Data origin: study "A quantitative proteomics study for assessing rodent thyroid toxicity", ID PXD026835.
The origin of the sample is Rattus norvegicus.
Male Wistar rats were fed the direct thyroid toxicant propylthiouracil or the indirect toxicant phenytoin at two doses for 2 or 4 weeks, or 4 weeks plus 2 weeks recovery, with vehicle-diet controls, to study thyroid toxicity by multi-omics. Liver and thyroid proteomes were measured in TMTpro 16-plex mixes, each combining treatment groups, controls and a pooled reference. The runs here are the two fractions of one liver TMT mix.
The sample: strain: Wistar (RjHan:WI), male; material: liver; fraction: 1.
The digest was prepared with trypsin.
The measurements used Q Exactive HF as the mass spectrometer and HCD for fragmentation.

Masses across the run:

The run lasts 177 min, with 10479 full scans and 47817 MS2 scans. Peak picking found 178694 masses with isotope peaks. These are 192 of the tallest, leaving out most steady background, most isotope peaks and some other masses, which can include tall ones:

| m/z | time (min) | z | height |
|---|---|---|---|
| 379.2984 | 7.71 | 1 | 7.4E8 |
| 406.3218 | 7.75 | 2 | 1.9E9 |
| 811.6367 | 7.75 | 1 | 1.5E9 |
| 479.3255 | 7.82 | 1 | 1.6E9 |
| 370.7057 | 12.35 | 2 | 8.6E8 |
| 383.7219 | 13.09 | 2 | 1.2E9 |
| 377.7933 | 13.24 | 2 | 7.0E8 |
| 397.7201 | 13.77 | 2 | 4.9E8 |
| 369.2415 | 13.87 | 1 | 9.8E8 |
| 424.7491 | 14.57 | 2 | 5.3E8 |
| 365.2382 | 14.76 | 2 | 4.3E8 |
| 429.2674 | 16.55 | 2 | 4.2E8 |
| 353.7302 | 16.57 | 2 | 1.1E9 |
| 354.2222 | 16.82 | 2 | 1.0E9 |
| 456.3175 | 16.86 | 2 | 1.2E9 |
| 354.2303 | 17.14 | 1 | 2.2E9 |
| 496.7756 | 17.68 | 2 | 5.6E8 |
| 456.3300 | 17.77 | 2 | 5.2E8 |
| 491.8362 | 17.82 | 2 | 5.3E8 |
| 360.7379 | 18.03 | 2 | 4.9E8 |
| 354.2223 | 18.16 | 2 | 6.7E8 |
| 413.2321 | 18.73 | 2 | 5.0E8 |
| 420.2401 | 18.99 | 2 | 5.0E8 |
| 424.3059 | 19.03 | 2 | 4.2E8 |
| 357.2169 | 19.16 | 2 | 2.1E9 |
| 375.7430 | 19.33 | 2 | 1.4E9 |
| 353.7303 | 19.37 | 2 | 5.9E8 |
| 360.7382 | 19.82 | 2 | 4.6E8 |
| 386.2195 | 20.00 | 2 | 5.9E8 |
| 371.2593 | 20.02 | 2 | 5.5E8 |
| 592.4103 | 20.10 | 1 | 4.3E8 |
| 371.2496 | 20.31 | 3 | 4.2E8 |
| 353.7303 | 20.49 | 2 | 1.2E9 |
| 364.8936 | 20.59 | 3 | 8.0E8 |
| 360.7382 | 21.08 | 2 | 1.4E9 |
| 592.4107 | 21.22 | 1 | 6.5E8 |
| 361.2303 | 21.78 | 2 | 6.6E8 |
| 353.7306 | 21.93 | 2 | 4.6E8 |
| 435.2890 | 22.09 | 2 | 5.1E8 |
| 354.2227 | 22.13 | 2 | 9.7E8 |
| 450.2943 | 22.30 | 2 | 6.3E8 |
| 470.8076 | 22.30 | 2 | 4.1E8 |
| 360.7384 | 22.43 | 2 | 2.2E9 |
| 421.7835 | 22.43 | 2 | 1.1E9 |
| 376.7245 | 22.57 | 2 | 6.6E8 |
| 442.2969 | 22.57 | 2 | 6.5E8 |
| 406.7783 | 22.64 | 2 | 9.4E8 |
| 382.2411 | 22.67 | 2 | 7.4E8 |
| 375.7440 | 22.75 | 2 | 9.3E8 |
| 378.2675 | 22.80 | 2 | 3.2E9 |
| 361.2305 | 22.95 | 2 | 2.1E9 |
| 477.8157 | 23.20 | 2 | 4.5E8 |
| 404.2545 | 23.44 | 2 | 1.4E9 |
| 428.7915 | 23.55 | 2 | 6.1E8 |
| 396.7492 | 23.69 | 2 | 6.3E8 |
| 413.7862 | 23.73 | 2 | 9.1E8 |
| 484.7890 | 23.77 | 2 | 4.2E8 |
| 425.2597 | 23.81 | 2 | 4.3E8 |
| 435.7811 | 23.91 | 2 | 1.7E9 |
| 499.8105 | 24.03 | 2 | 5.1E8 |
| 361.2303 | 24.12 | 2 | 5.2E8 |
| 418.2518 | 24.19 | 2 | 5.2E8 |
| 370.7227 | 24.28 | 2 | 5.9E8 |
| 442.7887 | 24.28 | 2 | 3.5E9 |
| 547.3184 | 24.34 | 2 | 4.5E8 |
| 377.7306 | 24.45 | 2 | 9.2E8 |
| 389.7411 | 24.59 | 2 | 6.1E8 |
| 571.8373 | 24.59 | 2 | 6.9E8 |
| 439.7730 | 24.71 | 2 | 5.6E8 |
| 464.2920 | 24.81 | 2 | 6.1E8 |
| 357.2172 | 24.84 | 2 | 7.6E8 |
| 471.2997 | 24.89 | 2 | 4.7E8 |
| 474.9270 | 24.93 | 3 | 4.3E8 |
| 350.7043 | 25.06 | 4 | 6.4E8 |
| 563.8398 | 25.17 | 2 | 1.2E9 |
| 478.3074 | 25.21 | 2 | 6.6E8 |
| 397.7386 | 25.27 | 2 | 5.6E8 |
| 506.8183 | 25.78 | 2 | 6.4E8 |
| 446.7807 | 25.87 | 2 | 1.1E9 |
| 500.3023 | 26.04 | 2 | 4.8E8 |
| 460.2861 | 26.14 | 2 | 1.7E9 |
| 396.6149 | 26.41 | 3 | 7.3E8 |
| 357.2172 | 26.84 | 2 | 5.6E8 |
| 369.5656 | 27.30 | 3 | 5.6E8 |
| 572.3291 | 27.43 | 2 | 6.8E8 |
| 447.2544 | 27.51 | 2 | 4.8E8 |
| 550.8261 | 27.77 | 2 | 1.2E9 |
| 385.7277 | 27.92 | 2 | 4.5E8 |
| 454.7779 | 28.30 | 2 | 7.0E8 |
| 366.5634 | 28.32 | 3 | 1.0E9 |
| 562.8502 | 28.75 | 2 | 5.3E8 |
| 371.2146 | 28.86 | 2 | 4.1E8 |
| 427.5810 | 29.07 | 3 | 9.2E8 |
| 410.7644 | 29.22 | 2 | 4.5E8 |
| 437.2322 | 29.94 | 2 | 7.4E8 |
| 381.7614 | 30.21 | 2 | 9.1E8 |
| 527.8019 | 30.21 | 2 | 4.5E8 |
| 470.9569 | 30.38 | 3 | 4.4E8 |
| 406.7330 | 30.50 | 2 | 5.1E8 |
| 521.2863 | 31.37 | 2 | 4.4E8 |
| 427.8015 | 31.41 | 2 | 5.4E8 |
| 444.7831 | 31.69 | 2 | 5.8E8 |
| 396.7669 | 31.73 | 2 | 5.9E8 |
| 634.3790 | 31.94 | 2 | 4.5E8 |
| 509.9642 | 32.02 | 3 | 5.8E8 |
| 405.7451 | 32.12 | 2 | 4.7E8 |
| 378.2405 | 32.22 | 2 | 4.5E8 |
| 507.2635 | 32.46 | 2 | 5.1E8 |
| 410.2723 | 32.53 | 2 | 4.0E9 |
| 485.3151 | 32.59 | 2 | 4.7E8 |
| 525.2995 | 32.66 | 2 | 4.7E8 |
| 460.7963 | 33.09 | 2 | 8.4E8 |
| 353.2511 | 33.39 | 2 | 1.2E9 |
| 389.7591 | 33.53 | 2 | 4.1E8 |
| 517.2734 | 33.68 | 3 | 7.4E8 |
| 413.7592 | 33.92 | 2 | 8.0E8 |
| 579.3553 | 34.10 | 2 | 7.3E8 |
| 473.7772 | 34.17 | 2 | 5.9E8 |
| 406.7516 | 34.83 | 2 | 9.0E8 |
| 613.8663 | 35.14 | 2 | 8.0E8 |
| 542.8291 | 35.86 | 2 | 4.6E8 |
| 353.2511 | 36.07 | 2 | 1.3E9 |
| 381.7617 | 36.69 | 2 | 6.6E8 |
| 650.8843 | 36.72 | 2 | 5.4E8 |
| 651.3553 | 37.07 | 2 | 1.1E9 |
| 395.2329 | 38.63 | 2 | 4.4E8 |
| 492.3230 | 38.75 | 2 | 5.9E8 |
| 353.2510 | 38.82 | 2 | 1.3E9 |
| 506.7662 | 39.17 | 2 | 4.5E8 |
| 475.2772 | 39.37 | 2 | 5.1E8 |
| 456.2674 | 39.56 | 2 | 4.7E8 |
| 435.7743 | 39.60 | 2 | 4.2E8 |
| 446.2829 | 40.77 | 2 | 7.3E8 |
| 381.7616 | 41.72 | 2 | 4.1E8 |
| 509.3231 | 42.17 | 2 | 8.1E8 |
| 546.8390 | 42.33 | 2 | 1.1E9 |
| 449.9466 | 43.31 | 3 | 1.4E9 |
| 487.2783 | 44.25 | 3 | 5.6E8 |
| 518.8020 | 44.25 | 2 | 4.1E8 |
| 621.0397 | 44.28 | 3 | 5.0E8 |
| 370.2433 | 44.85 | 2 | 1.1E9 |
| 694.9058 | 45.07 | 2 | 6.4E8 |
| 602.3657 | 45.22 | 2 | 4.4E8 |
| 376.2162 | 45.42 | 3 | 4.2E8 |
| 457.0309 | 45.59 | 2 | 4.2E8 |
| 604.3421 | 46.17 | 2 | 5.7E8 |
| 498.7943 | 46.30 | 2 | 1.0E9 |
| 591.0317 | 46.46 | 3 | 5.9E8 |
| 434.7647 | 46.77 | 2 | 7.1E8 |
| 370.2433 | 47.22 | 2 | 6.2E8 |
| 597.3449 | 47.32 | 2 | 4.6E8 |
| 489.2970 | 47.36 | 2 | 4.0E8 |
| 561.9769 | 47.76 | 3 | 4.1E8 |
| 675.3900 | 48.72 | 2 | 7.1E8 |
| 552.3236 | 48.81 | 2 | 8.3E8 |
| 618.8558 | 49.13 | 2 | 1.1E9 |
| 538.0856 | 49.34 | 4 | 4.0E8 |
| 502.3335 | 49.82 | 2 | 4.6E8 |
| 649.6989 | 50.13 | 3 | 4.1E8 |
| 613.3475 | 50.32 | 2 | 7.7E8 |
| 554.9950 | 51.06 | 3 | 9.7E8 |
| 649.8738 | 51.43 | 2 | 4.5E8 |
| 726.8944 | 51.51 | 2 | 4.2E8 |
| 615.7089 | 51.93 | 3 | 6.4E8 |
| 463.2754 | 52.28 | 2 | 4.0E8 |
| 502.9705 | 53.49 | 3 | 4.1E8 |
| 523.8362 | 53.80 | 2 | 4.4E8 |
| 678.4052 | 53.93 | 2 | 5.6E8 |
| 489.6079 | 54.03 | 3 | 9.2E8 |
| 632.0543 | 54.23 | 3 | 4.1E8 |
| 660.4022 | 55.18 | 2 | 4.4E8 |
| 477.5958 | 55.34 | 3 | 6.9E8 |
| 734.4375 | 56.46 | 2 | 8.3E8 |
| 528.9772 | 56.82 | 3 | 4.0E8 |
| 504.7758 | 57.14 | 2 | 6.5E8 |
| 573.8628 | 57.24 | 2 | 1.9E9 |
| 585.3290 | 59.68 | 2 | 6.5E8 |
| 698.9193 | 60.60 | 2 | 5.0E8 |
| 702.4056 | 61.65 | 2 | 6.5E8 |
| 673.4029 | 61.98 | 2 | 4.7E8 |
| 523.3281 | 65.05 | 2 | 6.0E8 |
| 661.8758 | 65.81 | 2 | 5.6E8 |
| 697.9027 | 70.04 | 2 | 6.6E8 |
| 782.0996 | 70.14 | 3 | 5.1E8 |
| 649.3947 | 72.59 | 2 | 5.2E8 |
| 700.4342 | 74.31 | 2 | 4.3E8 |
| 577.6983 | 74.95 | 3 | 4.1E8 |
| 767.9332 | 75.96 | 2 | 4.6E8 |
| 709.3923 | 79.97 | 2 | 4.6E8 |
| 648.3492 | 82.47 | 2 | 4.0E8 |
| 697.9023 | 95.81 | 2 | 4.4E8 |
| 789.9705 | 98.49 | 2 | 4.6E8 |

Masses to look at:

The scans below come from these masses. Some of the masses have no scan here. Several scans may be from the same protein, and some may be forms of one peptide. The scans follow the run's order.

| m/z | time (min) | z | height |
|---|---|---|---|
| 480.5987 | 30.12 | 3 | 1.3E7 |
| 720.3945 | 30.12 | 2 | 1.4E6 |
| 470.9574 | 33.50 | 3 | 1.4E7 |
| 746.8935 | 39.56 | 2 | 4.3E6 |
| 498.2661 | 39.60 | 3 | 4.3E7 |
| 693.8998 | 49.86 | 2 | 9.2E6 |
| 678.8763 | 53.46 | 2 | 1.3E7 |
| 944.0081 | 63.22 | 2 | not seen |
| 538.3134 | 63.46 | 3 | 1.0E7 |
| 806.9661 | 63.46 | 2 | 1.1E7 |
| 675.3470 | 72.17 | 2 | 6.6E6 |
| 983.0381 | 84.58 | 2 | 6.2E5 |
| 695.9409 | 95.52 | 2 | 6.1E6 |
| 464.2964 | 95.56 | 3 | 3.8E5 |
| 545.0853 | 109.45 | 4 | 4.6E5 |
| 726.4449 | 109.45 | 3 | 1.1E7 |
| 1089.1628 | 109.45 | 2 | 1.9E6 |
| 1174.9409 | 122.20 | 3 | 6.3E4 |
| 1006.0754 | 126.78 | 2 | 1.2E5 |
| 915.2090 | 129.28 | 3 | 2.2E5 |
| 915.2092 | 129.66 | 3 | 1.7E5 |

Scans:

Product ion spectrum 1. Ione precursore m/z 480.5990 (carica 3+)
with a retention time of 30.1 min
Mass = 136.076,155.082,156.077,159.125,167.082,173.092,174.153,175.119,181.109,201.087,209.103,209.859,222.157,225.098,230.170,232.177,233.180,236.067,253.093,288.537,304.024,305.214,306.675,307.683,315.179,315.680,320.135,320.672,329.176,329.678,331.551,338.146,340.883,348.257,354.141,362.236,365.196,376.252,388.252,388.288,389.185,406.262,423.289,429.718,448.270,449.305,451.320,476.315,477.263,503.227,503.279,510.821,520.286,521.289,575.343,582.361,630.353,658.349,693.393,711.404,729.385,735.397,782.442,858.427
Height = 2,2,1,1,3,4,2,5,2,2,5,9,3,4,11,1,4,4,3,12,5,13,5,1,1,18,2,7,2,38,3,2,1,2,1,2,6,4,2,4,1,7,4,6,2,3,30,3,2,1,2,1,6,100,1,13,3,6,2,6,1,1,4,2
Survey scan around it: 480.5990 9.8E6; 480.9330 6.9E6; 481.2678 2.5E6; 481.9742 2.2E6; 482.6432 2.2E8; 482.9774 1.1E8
Peak identities:
ion	m/z
internal-AE-CO	173.092
internal-HA-CO	181.109
internal-AE	201.087
internal-HA	209.103
internal-DH-CO	225.098
internal-DH	253.093
intact tag	305.214
internal-HAE-H2O	320.135
b(3)-H2O++	320.672
b(3)++	329.678
internal-HAE	338.146
b(4)++	365.196
b(1)+	406.262
b(5)++	429.718
y(1)+	451.320
b(2)-H2O+	503.279
b(2)+	521.289
y(2)+	582.361
a(3)+	630.353
b(3)+	658.349
y(3)-H2O+	693.393
y(3)+	711.404
b(4)+	729.385
y(4)+	782.442
b(5)+	858.427
Best candidate: (+304.21)-TDHAEMK(+304.21)
Confidence: 99%
From: Solute carrier organic anion transporter family member 1A4 (Slco1a4, O35913)

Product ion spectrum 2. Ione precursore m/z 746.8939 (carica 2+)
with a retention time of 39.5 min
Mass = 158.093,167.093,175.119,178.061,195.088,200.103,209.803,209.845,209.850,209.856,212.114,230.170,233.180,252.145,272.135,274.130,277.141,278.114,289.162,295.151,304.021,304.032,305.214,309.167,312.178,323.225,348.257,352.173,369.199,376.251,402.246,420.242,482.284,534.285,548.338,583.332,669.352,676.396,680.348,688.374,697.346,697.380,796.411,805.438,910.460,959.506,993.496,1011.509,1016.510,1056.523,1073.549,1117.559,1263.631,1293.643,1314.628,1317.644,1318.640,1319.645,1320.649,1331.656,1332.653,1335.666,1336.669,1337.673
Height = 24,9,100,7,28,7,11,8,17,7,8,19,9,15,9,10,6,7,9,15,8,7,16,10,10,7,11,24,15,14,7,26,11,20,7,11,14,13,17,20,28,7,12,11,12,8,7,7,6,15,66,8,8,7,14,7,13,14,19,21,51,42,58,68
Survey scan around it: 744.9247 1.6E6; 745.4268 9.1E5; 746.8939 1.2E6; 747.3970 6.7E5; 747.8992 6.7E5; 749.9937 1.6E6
Peak identities:
ion	m/z
y(1)-NH3+	158.093
internal-GH-CO	167.093
y(1)+	175.119
internal-GH	195.088
internal-NY	278.114
y(2)-NH3+	295.151
intact tag	305.214
y(2)+	312.178
y(3)-NH3+	352.173
y(3)+	369.199
b(1)+	420.242
y(4)+	482.284
b(2)+	534.285
y(5)+	583.332
a(3)+	669.352
y(6)-NH3+	680.348
b(3)+	697.346
y(6)+	697.380
b(4)+	796.411
b(5)+	910.460
y(8)+	959.506
b(6)-H2O+	993.496
b(6)+	1011.509
y(9)-NH3+	1056.523
y(9)+	1073.549
Best candidate: (+304.21)-DNYVNTIGHR
Confidence: 99%
From: Enoyl-CoA delta isomerase 1, mitochondrial (Eci1, P23965)

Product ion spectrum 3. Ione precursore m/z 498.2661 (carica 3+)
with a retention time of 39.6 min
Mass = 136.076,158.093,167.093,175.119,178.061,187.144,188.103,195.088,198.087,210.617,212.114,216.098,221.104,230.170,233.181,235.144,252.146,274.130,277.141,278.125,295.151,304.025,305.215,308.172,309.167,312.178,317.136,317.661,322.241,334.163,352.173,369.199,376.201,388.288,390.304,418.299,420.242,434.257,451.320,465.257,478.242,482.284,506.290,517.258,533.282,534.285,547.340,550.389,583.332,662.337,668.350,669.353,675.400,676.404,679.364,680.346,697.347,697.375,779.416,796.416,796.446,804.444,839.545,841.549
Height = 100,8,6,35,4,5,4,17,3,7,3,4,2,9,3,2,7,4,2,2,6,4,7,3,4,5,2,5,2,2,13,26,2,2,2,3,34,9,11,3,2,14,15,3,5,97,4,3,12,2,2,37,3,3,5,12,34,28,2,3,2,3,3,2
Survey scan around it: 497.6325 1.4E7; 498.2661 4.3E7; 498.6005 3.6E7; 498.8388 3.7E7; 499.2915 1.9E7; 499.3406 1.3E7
Same neutral mass as scan 2, in a different charge state and at about the same time. Recurring here: that scan's b(3)+, b(4)+, y(1)+, y(2)+, y(3)+, y(4)+, y(5)+ and y(6)+.
Peak identities:
ion	m/z
immonium Y	136.076
y(1)-NH3+	158.093
internal-GH-CO	167.093
y(1)+	175.119
internal-NT-CO	188.103
internal-GH	195.088
internal-NT-H2O	198.087
internal-NT	216.098
y(2)-NH3+	295.151
intact tag	305.215
internal-IGH	308.172
y(2)+	312.178
y(3)-NH3+	352.173
y(3)+	369.199
b(1)+	420.242
y(4)-NH3+	465.257
y(4)+	482.284
a(2)+	506.290
b(2)-NH3+	517.258
b(2)+	534.285
y(5)+	583.332
a(3)+	669.353
y(6)-H2O+	679.364
y(6)-NH3+	680.346
b(3)+	697.347
y(6)+	697.375
y(7)-NH3+	779.416
b(4)+	796.416
y(7)+	796.446
Best candidate: (+304.21)-DNYVNTIGHR
Confidence: 99%
From: Enoyl-CoA delta isomerase 1, mitochondrial (Eci1, P23965)

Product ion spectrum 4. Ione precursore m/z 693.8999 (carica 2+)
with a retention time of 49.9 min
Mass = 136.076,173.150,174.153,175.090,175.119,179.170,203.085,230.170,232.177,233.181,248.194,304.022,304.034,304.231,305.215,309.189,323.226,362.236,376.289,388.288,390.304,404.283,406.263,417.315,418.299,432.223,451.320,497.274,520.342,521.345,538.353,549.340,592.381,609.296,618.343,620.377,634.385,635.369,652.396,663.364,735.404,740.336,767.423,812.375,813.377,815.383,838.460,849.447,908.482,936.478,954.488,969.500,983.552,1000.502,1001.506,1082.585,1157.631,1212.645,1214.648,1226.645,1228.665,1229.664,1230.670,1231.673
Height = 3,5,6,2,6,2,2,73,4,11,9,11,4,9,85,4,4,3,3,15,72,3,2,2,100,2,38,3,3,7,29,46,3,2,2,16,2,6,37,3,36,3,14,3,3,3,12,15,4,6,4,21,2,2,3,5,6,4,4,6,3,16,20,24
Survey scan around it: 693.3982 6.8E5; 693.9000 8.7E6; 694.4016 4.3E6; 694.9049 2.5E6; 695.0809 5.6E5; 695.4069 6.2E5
Peak identities:
ion	m/z
internal-MA-CO	175.090
internal-MA	203.085
intact tag	305.215
a(1)+	390.304
b(1)+	418.299
y(1)+	451.320
y(2)-H2O+	520.342
a(2)+	521.345
y(2)+	538.353
b(2)+	549.340
a(3)+	592.381
b(3)+	620.377
y(3)-H2O+	634.385
y(3)-NH3+	635.369
y(3)+	652.396
b(4)+	735.404
y(4)+	767.423
y(5)+	838.460
b(5)+	849.447
a(6)+	908.482
b(6)+	936.478
y(6)+	969.500
Best candidate: (+304.21)-IMADNSK(+304.21)
Confidence: 99%
From: Enoyl-CoA delta isomerase 1, mitochondrial (Eci1, P23965)

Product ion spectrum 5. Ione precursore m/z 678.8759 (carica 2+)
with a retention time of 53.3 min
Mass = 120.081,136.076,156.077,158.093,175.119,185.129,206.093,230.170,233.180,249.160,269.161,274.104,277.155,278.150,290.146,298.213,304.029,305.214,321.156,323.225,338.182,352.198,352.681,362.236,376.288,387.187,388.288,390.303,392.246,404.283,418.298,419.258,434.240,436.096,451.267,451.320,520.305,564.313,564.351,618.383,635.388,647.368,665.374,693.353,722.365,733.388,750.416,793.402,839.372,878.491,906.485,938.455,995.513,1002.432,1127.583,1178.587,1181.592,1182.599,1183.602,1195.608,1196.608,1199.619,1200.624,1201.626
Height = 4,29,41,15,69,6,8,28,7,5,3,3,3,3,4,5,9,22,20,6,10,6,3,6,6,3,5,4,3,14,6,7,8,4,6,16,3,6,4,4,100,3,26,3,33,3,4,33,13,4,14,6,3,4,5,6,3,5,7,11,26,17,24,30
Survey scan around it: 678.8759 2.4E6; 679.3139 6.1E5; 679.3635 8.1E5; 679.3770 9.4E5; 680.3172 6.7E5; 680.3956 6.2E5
Peak identities:
ion	m/z
immonium Y	136.076
y(1)-NH3+	158.093
y(1)+	175.119
internal-AL	185.129
internal-LY-CO	249.160
internal-SDA	274.104
internal-LY	277.155
internal-ALL	298.213
intact tag	305.214
y(2)-NH3+	321.156
y(2)+	338.182
b(1)+	362.236
internal-SDAL	387.187
b(2)+	419.258
y(3)-NH3+	434.240
y(3)+	451.267
b(3)+	520.305
y(4)+	564.351
y(5)+	635.388
b(5)+	722.365
y(6)-NH3+	733.388
y(6)+	750.416
b(6)+	793.402
a(7)+	878.491
b(7)+	906.485
y(9)+	995.513
Best candidate: (+304.21)-GGTSDALLYR
Confidence: 99%
From: Cytochrome c oxidase subunit 7A2, mitochondrial (Cox7a2, P35171)

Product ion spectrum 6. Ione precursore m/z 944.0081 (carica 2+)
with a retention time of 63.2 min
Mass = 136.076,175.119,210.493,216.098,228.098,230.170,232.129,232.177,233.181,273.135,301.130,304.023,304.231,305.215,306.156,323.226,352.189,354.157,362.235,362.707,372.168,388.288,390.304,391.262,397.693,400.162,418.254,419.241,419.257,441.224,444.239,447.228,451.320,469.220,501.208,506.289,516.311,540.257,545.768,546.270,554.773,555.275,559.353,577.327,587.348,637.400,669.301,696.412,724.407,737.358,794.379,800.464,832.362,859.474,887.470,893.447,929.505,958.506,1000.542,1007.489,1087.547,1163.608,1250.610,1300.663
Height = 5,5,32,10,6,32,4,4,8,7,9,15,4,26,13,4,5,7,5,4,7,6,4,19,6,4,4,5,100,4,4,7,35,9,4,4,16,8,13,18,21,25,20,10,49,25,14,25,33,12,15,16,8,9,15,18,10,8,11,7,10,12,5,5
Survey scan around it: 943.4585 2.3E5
Peak identities:
ion	m/z
immonium Y	136.076
internal-HY-CO	273.135
internal-HY	301.130
intact tag	305.215
internal-PAH	306.156
internal-AHY	372.168
a(1)+	391.262
b(1)+	419.257
b(5)++	444.239
y(1)+	451.320
internal-PAHY	469.220
internal-HYAE	501.208
b(2)+	516.311
internal-PAHYA	540.257
a(3)+	559.353
b(3)+	587.348
y(2)+	637.400
internal-PAHYAE	669.301
a(4)+	696.412
b(4)+	724.407
y(3)+	800.464
a(5)+	859.474
b(5)+	887.470
y(4)+	929.505
b(6)+	958.506
y(5)+	1000.542
b(7)+	1087.547
y(6)+	1163.608
b(8)+	1250.610
y(7)+	1300.663
Best candidate: (+304.21)-NPAHYAEYWK(+304.21)
Confidence: 99%
From: Enoyl-CoA delta isomerase 1, mitochondrial (Eci1, P23965)

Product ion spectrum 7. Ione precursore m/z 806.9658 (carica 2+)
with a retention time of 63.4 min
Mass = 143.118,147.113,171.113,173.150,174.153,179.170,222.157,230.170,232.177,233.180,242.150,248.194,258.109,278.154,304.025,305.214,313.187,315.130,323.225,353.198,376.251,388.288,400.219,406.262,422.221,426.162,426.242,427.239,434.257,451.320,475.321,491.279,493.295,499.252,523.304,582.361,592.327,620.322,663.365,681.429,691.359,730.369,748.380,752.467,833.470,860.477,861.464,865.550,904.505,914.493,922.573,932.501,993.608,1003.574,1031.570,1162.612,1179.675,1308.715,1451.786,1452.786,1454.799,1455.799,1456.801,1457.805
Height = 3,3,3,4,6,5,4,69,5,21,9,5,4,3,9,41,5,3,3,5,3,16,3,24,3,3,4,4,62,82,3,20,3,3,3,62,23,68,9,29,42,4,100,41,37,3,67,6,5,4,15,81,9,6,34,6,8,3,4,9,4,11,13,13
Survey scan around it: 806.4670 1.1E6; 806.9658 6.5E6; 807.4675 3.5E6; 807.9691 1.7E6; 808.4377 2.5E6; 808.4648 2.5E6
Peak identities:
ion	m/z
internal-GI-CO	143.118
internal-GI	171.113
internal-AGI	242.150
internal-GEA	258.109
intact tag	305.214
internal-AGIA	313.187
internal-GEAG	315.130
a(1)+	406.262
b(1)+	434.257
y(1)+	451.320
b(2)+	491.279
y(2)+	582.361
a(3)+	592.327
b(3)+	620.322
a(4)+	663.365
y(3)+	681.429
b(4)+	691.359
b(5)-H2O+	730.369
b(5)+	748.380
y(4)+	752.467
a(6)+	833.470
b(6)+	861.464
y(5)+	865.550
a(7)+	904.505
b(7)-H2O+	914.493
y(6)+	922.573
b(7)+	932.501
y(7)+	993.608
a(8)+	1003.574
b(8)+	1031.570
b(9)+	1162.612
y(9)+	1179.675
Best candidate: (+304.21)-EGEAGIAVMK(+304.21)
Confidence: 99%
From: Enoyl-CoA delta isomerase 1, mitochondrial (Eci1, P23965)

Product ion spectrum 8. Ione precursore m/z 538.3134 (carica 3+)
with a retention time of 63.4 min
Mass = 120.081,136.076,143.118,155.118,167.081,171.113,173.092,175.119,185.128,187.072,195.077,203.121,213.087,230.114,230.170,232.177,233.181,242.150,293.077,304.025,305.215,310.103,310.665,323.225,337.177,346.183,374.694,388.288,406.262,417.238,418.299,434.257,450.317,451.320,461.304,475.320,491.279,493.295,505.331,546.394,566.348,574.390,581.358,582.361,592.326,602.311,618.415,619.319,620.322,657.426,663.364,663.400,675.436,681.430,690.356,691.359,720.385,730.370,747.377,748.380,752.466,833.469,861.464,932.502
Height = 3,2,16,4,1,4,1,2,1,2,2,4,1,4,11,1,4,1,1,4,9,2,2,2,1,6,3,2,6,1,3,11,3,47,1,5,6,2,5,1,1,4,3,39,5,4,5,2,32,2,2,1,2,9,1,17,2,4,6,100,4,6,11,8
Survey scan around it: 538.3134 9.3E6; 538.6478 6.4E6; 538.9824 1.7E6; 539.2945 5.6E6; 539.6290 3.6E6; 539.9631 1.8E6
Same neutral mass as scan 7, at another charge and at about the same time. Recurring here: that scan's b(4)+, b(5)+, b(6)+, b(7)+, y(1)+, y(2)+, y(3)+ and y(4)+.
Peak identities:
ion	m/z
internal-GI-CO	143.118
internal-GI	171.113
internal-IA	185.128
internal-GE	187.072
internal-AGI	242.150
intact tag	305.215
a(1)+	406.262
b(1)+	434.257
y(1)+	451.320
b(2)+	491.279
y(2)+	582.361
a(3)+	592.326
b(3)-H2O+	602.311
b(3)+	620.322
a(4)+	663.364
y(3)+	681.430
b(4)+	691.359
a(5)+	720.385
b(5)-H2O+	730.370
b(5)+	748.380
y(4)+	752.466
a(6)+	833.469
b(6)+	861.464
b(7)+	932.502
Best candidate: (+304.21)-EGEAGIAVMK(+304.21)
Confidence: 99%
From: Enoyl-CoA delta isomerase 1, mitochondrial (Eci1, P23965)

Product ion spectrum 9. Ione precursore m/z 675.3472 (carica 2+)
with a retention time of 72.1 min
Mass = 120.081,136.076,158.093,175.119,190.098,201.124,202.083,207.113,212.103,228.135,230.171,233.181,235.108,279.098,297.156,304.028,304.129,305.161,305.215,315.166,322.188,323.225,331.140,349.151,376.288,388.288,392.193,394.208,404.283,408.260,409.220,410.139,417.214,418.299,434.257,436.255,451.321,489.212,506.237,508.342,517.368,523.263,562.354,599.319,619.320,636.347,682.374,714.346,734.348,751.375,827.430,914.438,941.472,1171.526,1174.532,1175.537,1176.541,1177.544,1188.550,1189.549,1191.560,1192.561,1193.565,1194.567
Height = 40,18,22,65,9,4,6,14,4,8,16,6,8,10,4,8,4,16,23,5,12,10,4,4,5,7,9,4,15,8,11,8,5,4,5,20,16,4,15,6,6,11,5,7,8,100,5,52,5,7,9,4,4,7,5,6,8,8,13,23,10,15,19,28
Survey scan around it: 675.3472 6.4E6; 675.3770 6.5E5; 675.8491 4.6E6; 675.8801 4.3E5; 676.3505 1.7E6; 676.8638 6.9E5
Peak identities:
ion	m/z
immonium F	120.081
immonium Y	136.076
y(1)-NH3+	158.093
y(1)+	175.119
internal-NS	202.083
internal-SF-CO	207.113
internal-IN	228.135
internal-SF	235.108
internal-YD	279.098
internal-INS-H2O	297.156
y(2)-NH3+	305.161
intact tag	305.215
internal-INS	315.166
y(2)+	322.188
internal-NSF-H2O	331.140
internal-NSF	349.151
y(3)-NH3+	392.193
a(1)+	408.260
y(3)+	409.220
b(1)+	436.255
y(4)-NH3+	506.237
y(4)+	523.263
b(2)+	599.319
y(5)-NH3+	619.320
y(5)+	636.347
b(3)+	714.346
y(6)-NH3+	734.348
y(6)+	751.375
b(4)+	827.430
y(7)+	914.438
b(5)+	941.472
Best candidate: (+304.21)-MYDINSFR
Confidence: 99%
From: Solute carrier organic anion transporter family member 1A4 (Slco1a4, O35913) (or a close relative)

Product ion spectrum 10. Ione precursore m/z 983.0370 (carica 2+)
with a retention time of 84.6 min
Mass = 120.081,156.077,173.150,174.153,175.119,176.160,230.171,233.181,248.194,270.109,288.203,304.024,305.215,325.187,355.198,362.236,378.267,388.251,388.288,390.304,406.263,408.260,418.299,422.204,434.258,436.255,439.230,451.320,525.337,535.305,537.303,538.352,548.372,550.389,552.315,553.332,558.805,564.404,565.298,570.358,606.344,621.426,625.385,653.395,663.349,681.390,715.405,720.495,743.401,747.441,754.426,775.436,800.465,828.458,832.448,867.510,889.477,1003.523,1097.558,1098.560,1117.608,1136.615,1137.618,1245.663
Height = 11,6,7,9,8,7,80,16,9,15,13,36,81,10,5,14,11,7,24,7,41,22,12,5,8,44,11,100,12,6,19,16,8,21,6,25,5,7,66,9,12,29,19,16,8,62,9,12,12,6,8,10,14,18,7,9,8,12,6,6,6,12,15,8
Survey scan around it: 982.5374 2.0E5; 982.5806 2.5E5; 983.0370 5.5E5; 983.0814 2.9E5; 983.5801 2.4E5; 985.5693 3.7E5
Peak identities:
ion	m/z
immonium F	120.081
internal-PGD	270.109
intact tag	305.215
a(1)+	378.267
b(1)+	406.263
y(1)+	451.320
a(2)+	525.337
y(2)+	538.352
b(2)+	553.332
y(3)+	625.385
a(3)+	653.395
b(3)+	681.390
y(4)+	754.426
a(4)+	800.465
b(4)+	828.458
y(5)+	867.510
b(7)+	1097.558
b(7)+ isotope	1098.560
y(8)+	1136.615
y(8)+ isotope	1137.618
Best candidate: (+304.21)-TFQFPGDIESSK(+304.21) with an M+1 precursor
Confidence: 99%
From: Solute carrier organic anion transporter family member 1A4 (Slco1a4, O35913)

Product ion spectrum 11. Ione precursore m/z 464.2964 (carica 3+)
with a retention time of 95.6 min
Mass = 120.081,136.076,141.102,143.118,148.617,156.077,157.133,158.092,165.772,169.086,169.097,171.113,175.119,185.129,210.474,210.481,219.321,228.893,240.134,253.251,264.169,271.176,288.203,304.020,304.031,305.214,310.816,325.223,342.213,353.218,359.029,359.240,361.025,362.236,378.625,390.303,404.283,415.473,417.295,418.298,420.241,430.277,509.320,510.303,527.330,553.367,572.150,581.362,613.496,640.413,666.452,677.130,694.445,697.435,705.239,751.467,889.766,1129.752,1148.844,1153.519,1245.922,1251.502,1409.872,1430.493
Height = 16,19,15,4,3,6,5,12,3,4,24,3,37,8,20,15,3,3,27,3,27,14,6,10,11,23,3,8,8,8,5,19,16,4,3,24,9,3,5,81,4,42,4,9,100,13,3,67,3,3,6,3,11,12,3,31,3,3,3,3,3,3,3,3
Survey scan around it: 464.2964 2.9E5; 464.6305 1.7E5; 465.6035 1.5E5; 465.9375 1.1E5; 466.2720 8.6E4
Peak identities:
ion	m/z
immonium Y	136.076
internal-PA-CO	141.102
internal-LG-CO	143.118
internal-AL-CO	157.133
y(1)-NH3+	158.092
internal-PA	169.097
internal-LG	171.113
y(1)+	175.119
internal-AL	185.129
internal-PAA	240.134
y(5)++	264.169
y(2)-NH3+	271.176
y(2)+	288.203
intact tag	305.214
y(3)-NH3+	342.213
internal-LPAA	353.218
y(3)+	359.240
a(1)+	390.303
b(1)+	418.298
y(4)+	430.277
y(5)-NH3+	510.303
y(5)+	527.330
a(2)+	553.367
b(2)+	581.362
y(6)+	640.413
a(3)+	666.452
b(3)+	694.445
y(7)+	697.435
b(4)+	751.467
Best candidate: (+304.21)-LYLGLPAALR
Confidence: 85%
Could also be: (+304.21)-IYLGLPAALR 15%
From: Solute carrier organic anion transporter family member 1A4 (Slco1a4, O35913) (or a close relative)

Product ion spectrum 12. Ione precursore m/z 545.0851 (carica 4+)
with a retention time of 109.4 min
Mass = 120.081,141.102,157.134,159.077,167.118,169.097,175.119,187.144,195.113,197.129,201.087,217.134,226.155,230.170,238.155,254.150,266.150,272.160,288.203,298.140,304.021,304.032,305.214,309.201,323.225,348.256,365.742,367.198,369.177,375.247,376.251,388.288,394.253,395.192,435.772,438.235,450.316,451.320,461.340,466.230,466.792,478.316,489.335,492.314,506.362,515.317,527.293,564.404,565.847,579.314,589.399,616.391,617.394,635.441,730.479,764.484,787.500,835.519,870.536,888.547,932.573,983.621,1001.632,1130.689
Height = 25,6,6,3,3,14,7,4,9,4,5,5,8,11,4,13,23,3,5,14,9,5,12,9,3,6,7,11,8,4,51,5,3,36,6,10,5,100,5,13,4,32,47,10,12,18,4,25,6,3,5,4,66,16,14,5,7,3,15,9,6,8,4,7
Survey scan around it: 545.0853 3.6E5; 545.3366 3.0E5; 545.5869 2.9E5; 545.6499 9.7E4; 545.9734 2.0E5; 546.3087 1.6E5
Peak identities:
ion	m/z
immonium F	120.081
internal-PA-CO	141.102
internal-GT	159.077
internal-PP-CO	167.118
internal-PA	169.097
internal-PP	195.113
internal-AE	201.087
internal-LGT-H2O	254.150
internal-PPA	266.150
internal-LGT	272.160
internal-PAE	298.140
intact tag	305.214
a(1)+	348.256
internal-PAEA	369.177
b(1)+	376.251
internal-PPAE	395.192
y(1)+	451.320
a(2)+	461.340
internal-PPAEA	466.230
y(6)++	466.792
b(2)+	489.335
y(7)++	515.317
y(2)+	564.404
internal-PPAEAL	579.314
a(3)+	589.399
b(3)+	617.394
y(3)+	635.441
b(4)+	730.479
y(4)+	764.484
b(5)+	787.500
y(5)+	835.519
b(6)-H2O+	870.536
b(6)+	888.547
y(6)+	932.573
b(7)-H2O+	983.621
b(7)+	1001.632
b(8)-H2O+	1130.689
Best candidate: (+304.21)-ALQLGTLFPPAEALK(+304.21)
Confidence: 99%
From: Enoyl-CoA delta isomerase 1, mitochondrial (Eci1, P23965)

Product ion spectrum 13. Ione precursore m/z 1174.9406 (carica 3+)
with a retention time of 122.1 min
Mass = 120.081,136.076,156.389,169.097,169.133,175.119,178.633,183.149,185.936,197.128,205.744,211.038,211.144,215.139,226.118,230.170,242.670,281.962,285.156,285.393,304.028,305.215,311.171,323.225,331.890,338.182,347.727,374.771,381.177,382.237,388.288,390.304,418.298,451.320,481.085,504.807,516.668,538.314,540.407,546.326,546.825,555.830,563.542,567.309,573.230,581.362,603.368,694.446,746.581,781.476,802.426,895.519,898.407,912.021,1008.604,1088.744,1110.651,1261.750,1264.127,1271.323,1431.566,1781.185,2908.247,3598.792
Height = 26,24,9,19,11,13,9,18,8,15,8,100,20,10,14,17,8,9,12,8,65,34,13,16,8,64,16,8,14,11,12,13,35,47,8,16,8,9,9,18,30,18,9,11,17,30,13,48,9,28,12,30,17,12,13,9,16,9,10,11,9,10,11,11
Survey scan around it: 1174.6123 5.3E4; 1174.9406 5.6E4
Peak identities:
ion	m/z
immonium Y	136.076
y(1)+	175.119
internal-PAG	226.118
internal-ING	285.156
intact tag	305.215
y(2)+	338.182
a(1)+	390.304
b(1)+	418.298
b(2)+	581.362
b(3)+	694.446
b(4)+	781.476
b(5)+	895.519
y(7)+	898.407
b(6)+	1008.604
Best candidate: (+304.21)-LYLSNLTLISAINGASPAGGC(+57.02)LMALTC(+57.02)DYR with an M+3 precursor
Confidence: 85%
Could also be: (+304.21)-LYLSNLTLISAIN(+0.98)GASPAGGC(+57.02)LMALTC(+57.02)DYR with an M+2 precursor 5%
From: Enoyl-CoA delta isomerase 1, mitochondrial (Eci1, P23965)

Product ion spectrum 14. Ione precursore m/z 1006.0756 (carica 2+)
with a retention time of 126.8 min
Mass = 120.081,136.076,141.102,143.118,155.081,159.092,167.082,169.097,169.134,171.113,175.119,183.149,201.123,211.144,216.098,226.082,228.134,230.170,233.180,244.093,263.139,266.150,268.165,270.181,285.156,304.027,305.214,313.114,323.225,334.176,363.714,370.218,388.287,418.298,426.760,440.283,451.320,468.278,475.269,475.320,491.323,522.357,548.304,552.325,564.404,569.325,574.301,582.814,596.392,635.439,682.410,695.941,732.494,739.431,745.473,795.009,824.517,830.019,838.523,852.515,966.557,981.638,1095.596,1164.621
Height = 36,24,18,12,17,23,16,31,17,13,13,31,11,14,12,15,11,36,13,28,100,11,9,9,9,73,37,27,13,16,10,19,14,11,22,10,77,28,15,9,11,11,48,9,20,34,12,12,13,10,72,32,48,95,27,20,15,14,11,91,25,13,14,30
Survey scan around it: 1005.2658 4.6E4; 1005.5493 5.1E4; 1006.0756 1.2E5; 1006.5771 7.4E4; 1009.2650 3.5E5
Peak identities:
ion	m/z
immonium F	120.081
immonium Y	136.076
y(2)+	263.139
internal-VAP	268.165
internal-GIV	270.181
internal-GLN	285.156
intact tag	305.214
y(3)+	334.176
a(1)+	440.283
b(1)+	468.278
b(2)+	569.325
b(3)+	682.410
b(4)+	739.431
a(5)+	824.517
b(5)+	852.515
b(6)+	966.557
b(7)+	1095.596
b(8)-H2O+	1164.621
Best candidate: (+304.21)-YTIGLNESLLGIVAPF
Confidence: 99%
From: Enoyl-CoA delta isomerase 1, mitochondrial (Eci1, P23965)

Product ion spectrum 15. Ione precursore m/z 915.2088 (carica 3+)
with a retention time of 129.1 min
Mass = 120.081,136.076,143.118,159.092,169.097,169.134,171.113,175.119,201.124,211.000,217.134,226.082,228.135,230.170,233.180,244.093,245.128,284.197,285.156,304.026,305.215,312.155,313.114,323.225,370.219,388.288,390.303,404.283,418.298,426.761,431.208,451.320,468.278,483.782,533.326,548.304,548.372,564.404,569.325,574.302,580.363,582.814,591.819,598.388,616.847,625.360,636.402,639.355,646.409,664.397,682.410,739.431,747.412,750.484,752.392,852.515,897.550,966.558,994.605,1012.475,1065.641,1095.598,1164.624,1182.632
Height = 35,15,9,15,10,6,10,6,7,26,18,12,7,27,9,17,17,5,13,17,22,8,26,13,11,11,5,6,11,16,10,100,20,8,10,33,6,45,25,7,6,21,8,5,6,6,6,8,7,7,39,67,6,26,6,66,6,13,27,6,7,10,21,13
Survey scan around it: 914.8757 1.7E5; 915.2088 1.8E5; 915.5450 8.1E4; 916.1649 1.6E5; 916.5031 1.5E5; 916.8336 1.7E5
Peak identities:
ion	m/z
immonium F	120.081
immonium Y	136.076
internal-IG-CO	143.118
immonium W	159.092
internal-AP	169.097
internal-IG	171.113
internal-SL	201.124
internal-PF-CO	217.134
internal-NE-H2O	226.082
internal-LN	228.135
internal-NE	244.093
internal-PF	245.128
internal-IGL	284.197
internal-GLN	285.156
intact tag	305.215
internal-PFW	431.208
y(1)+	451.320
b(1)+	468.278
y(6)++	533.326
y(2)+	564.404
b(2)+	569.325
b(3)-H2O+	664.397
b(3)+	682.410
b(4)+	739.431
y(3)+	750.484
b(5)+	852.515
y(4)+	897.550
b(6)+	966.558
y(5)+	994.605
y(6)+	1065.641
b(7)+	1095.598
b(8)-H2O+	1164.624
b(8)+	1182.632
Best candidate: (+304.21)-YTIGLNESLLGIVAPFWLK(+304.21) with an M+1 precursor
Confidence: 99%
From: Enoyl-CoA delta isomerase 1, mitochondrial (Eci1, P23965)

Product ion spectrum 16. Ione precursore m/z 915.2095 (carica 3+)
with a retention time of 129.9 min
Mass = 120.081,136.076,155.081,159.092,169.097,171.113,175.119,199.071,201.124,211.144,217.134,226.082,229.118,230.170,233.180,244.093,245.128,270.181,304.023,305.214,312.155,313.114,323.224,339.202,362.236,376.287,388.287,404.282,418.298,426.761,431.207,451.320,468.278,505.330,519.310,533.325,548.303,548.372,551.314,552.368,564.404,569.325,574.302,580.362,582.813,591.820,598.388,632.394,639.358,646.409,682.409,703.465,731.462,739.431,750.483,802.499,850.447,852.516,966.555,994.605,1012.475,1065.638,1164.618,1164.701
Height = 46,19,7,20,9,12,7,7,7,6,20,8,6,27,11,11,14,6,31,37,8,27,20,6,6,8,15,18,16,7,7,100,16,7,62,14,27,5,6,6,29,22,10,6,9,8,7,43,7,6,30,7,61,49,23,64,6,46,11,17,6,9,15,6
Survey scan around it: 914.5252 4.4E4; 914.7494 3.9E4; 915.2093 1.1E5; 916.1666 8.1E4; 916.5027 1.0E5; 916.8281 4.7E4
Peak identities:
ion	m/z
immonium F	120.081
immonium Y	136.076
immonium W	159.092
internal-AP	169.097
internal-IG	171.113
internal-SL	201.124
internal-PF-CO	217.134
internal-NE-H2O	226.082
internal-NE	244.093
internal-PF	245.128
internal-GIV	270.181
intact tag	305.214
internal-PFW	431.207
y(1)+	451.320
b(1)+	468.278
y(6)++	533.325
b(2)-H2O+	551.314
y(2)+	564.404
b(2)+	569.325
b(3)+	682.409
b(4)+	739.431
y(3)+	750.483
b(5)+	852.516
b(6)+	966.555
y(5)+	994.605
y(6)+	1065.638
b(8)-H2O+	1164.618
y(7)+	1164.701
Best candidate: (+304.21)-YTIGLNESLLGIVAPFWLK(+304.21) with an M+1 precursor
Confidence: 99%
From: Enoyl-CoA delta isomerase 1, mitochondrial (Eci1, P23965)

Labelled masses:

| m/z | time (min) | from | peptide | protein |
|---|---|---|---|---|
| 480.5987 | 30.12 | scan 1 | (+304.21)-TDHAEMK(+304.21) | Slco1a4 |
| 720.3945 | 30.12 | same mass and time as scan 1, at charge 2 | (+304.21)-TDHAEMK(+304.21) | Slco1a4 |
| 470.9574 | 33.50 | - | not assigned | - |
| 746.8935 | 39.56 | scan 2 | (+304.21)-DNYVNTIGHR | Eci1 |
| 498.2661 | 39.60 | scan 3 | (+304.21)-DNYVNTIGHR | Eci1 |
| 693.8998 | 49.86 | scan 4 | (+304.21)-IMADNSK(+304.21) | Eci1 |
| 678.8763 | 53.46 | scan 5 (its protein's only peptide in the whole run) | (+304.21)-GGTSDALLYR | Cox7a2 (rests on one peptide) |
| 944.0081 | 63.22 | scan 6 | (+304.21)-NPAHYAEYWK(+304.21) | Eci1 |
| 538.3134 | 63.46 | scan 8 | (+304.21)-EGEAGIAVMK(+304.21) | Eci1 |
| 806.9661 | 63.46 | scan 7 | (+304.21)-EGEAGIAVMK(+304.21) | Eci1 |
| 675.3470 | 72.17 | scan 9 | (+304.21)-MYDINSFR | Slco1a4 (or a close relative) |
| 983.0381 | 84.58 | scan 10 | (+304.21)-TFQFPGDIESSK(+304.21) with an M+1 precursor | Slco1a4 |
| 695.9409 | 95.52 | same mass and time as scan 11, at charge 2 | (+304.21)-LYLGLPAALR | Slco1a4 (or a close relative) |
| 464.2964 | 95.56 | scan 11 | (+304.21)-LYLGLPAALR | Slco1a4 (or a close relative) |
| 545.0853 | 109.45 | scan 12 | (+304.21)-ALQLGTLFPPAEALK(+304.21) | Eci1 |
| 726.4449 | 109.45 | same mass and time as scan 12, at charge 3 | (+304.21)-ALQLGTLFPPAEALK(+304.21) | Eci1 |
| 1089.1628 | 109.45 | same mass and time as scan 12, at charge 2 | (+304.21)-ALQLGTLFPPAEALK(+304.21) | Eci1 |
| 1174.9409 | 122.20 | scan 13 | (+304.21)-LYLSNLTLISAINGASPAGGC(+57.02)LMALTC(+57.02)DYR with an M+3 precursor | Eci1 |
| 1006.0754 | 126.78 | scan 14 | (+304.21)-YTIGLNESLLGIVAPF | Eci1 |
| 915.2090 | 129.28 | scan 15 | (+304.21)-YTIGLNESLLGIVAPFWLK(+304.21) with an M+1 precursor | Eci1 |
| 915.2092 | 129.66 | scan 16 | (+304.21)-YTIGLNESLLGIVAPFWLK(+304.21) with an M+1 precursor | Eci1 |

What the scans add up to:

- Scans 1, 9, 10 and 11: 4 peptides of Solute carrier organic anion transporter family member 1A4 (Slco1a4, O35913). These scans cover residues 590-597, 599-608 and 624-642 of its 661 residues. 2 of the peptides could also come from a close relative.
- Scans 2, 3, 4, 6, 7, 8, 12, 13, 14, 15 and 16: 8 peptides of Enoyl-CoA delta isomerase 1, mitochondrial (Eci1, P23965). These scans cover residues 39-48, 104-113, 122-187 and 192-206 of its 289 residues.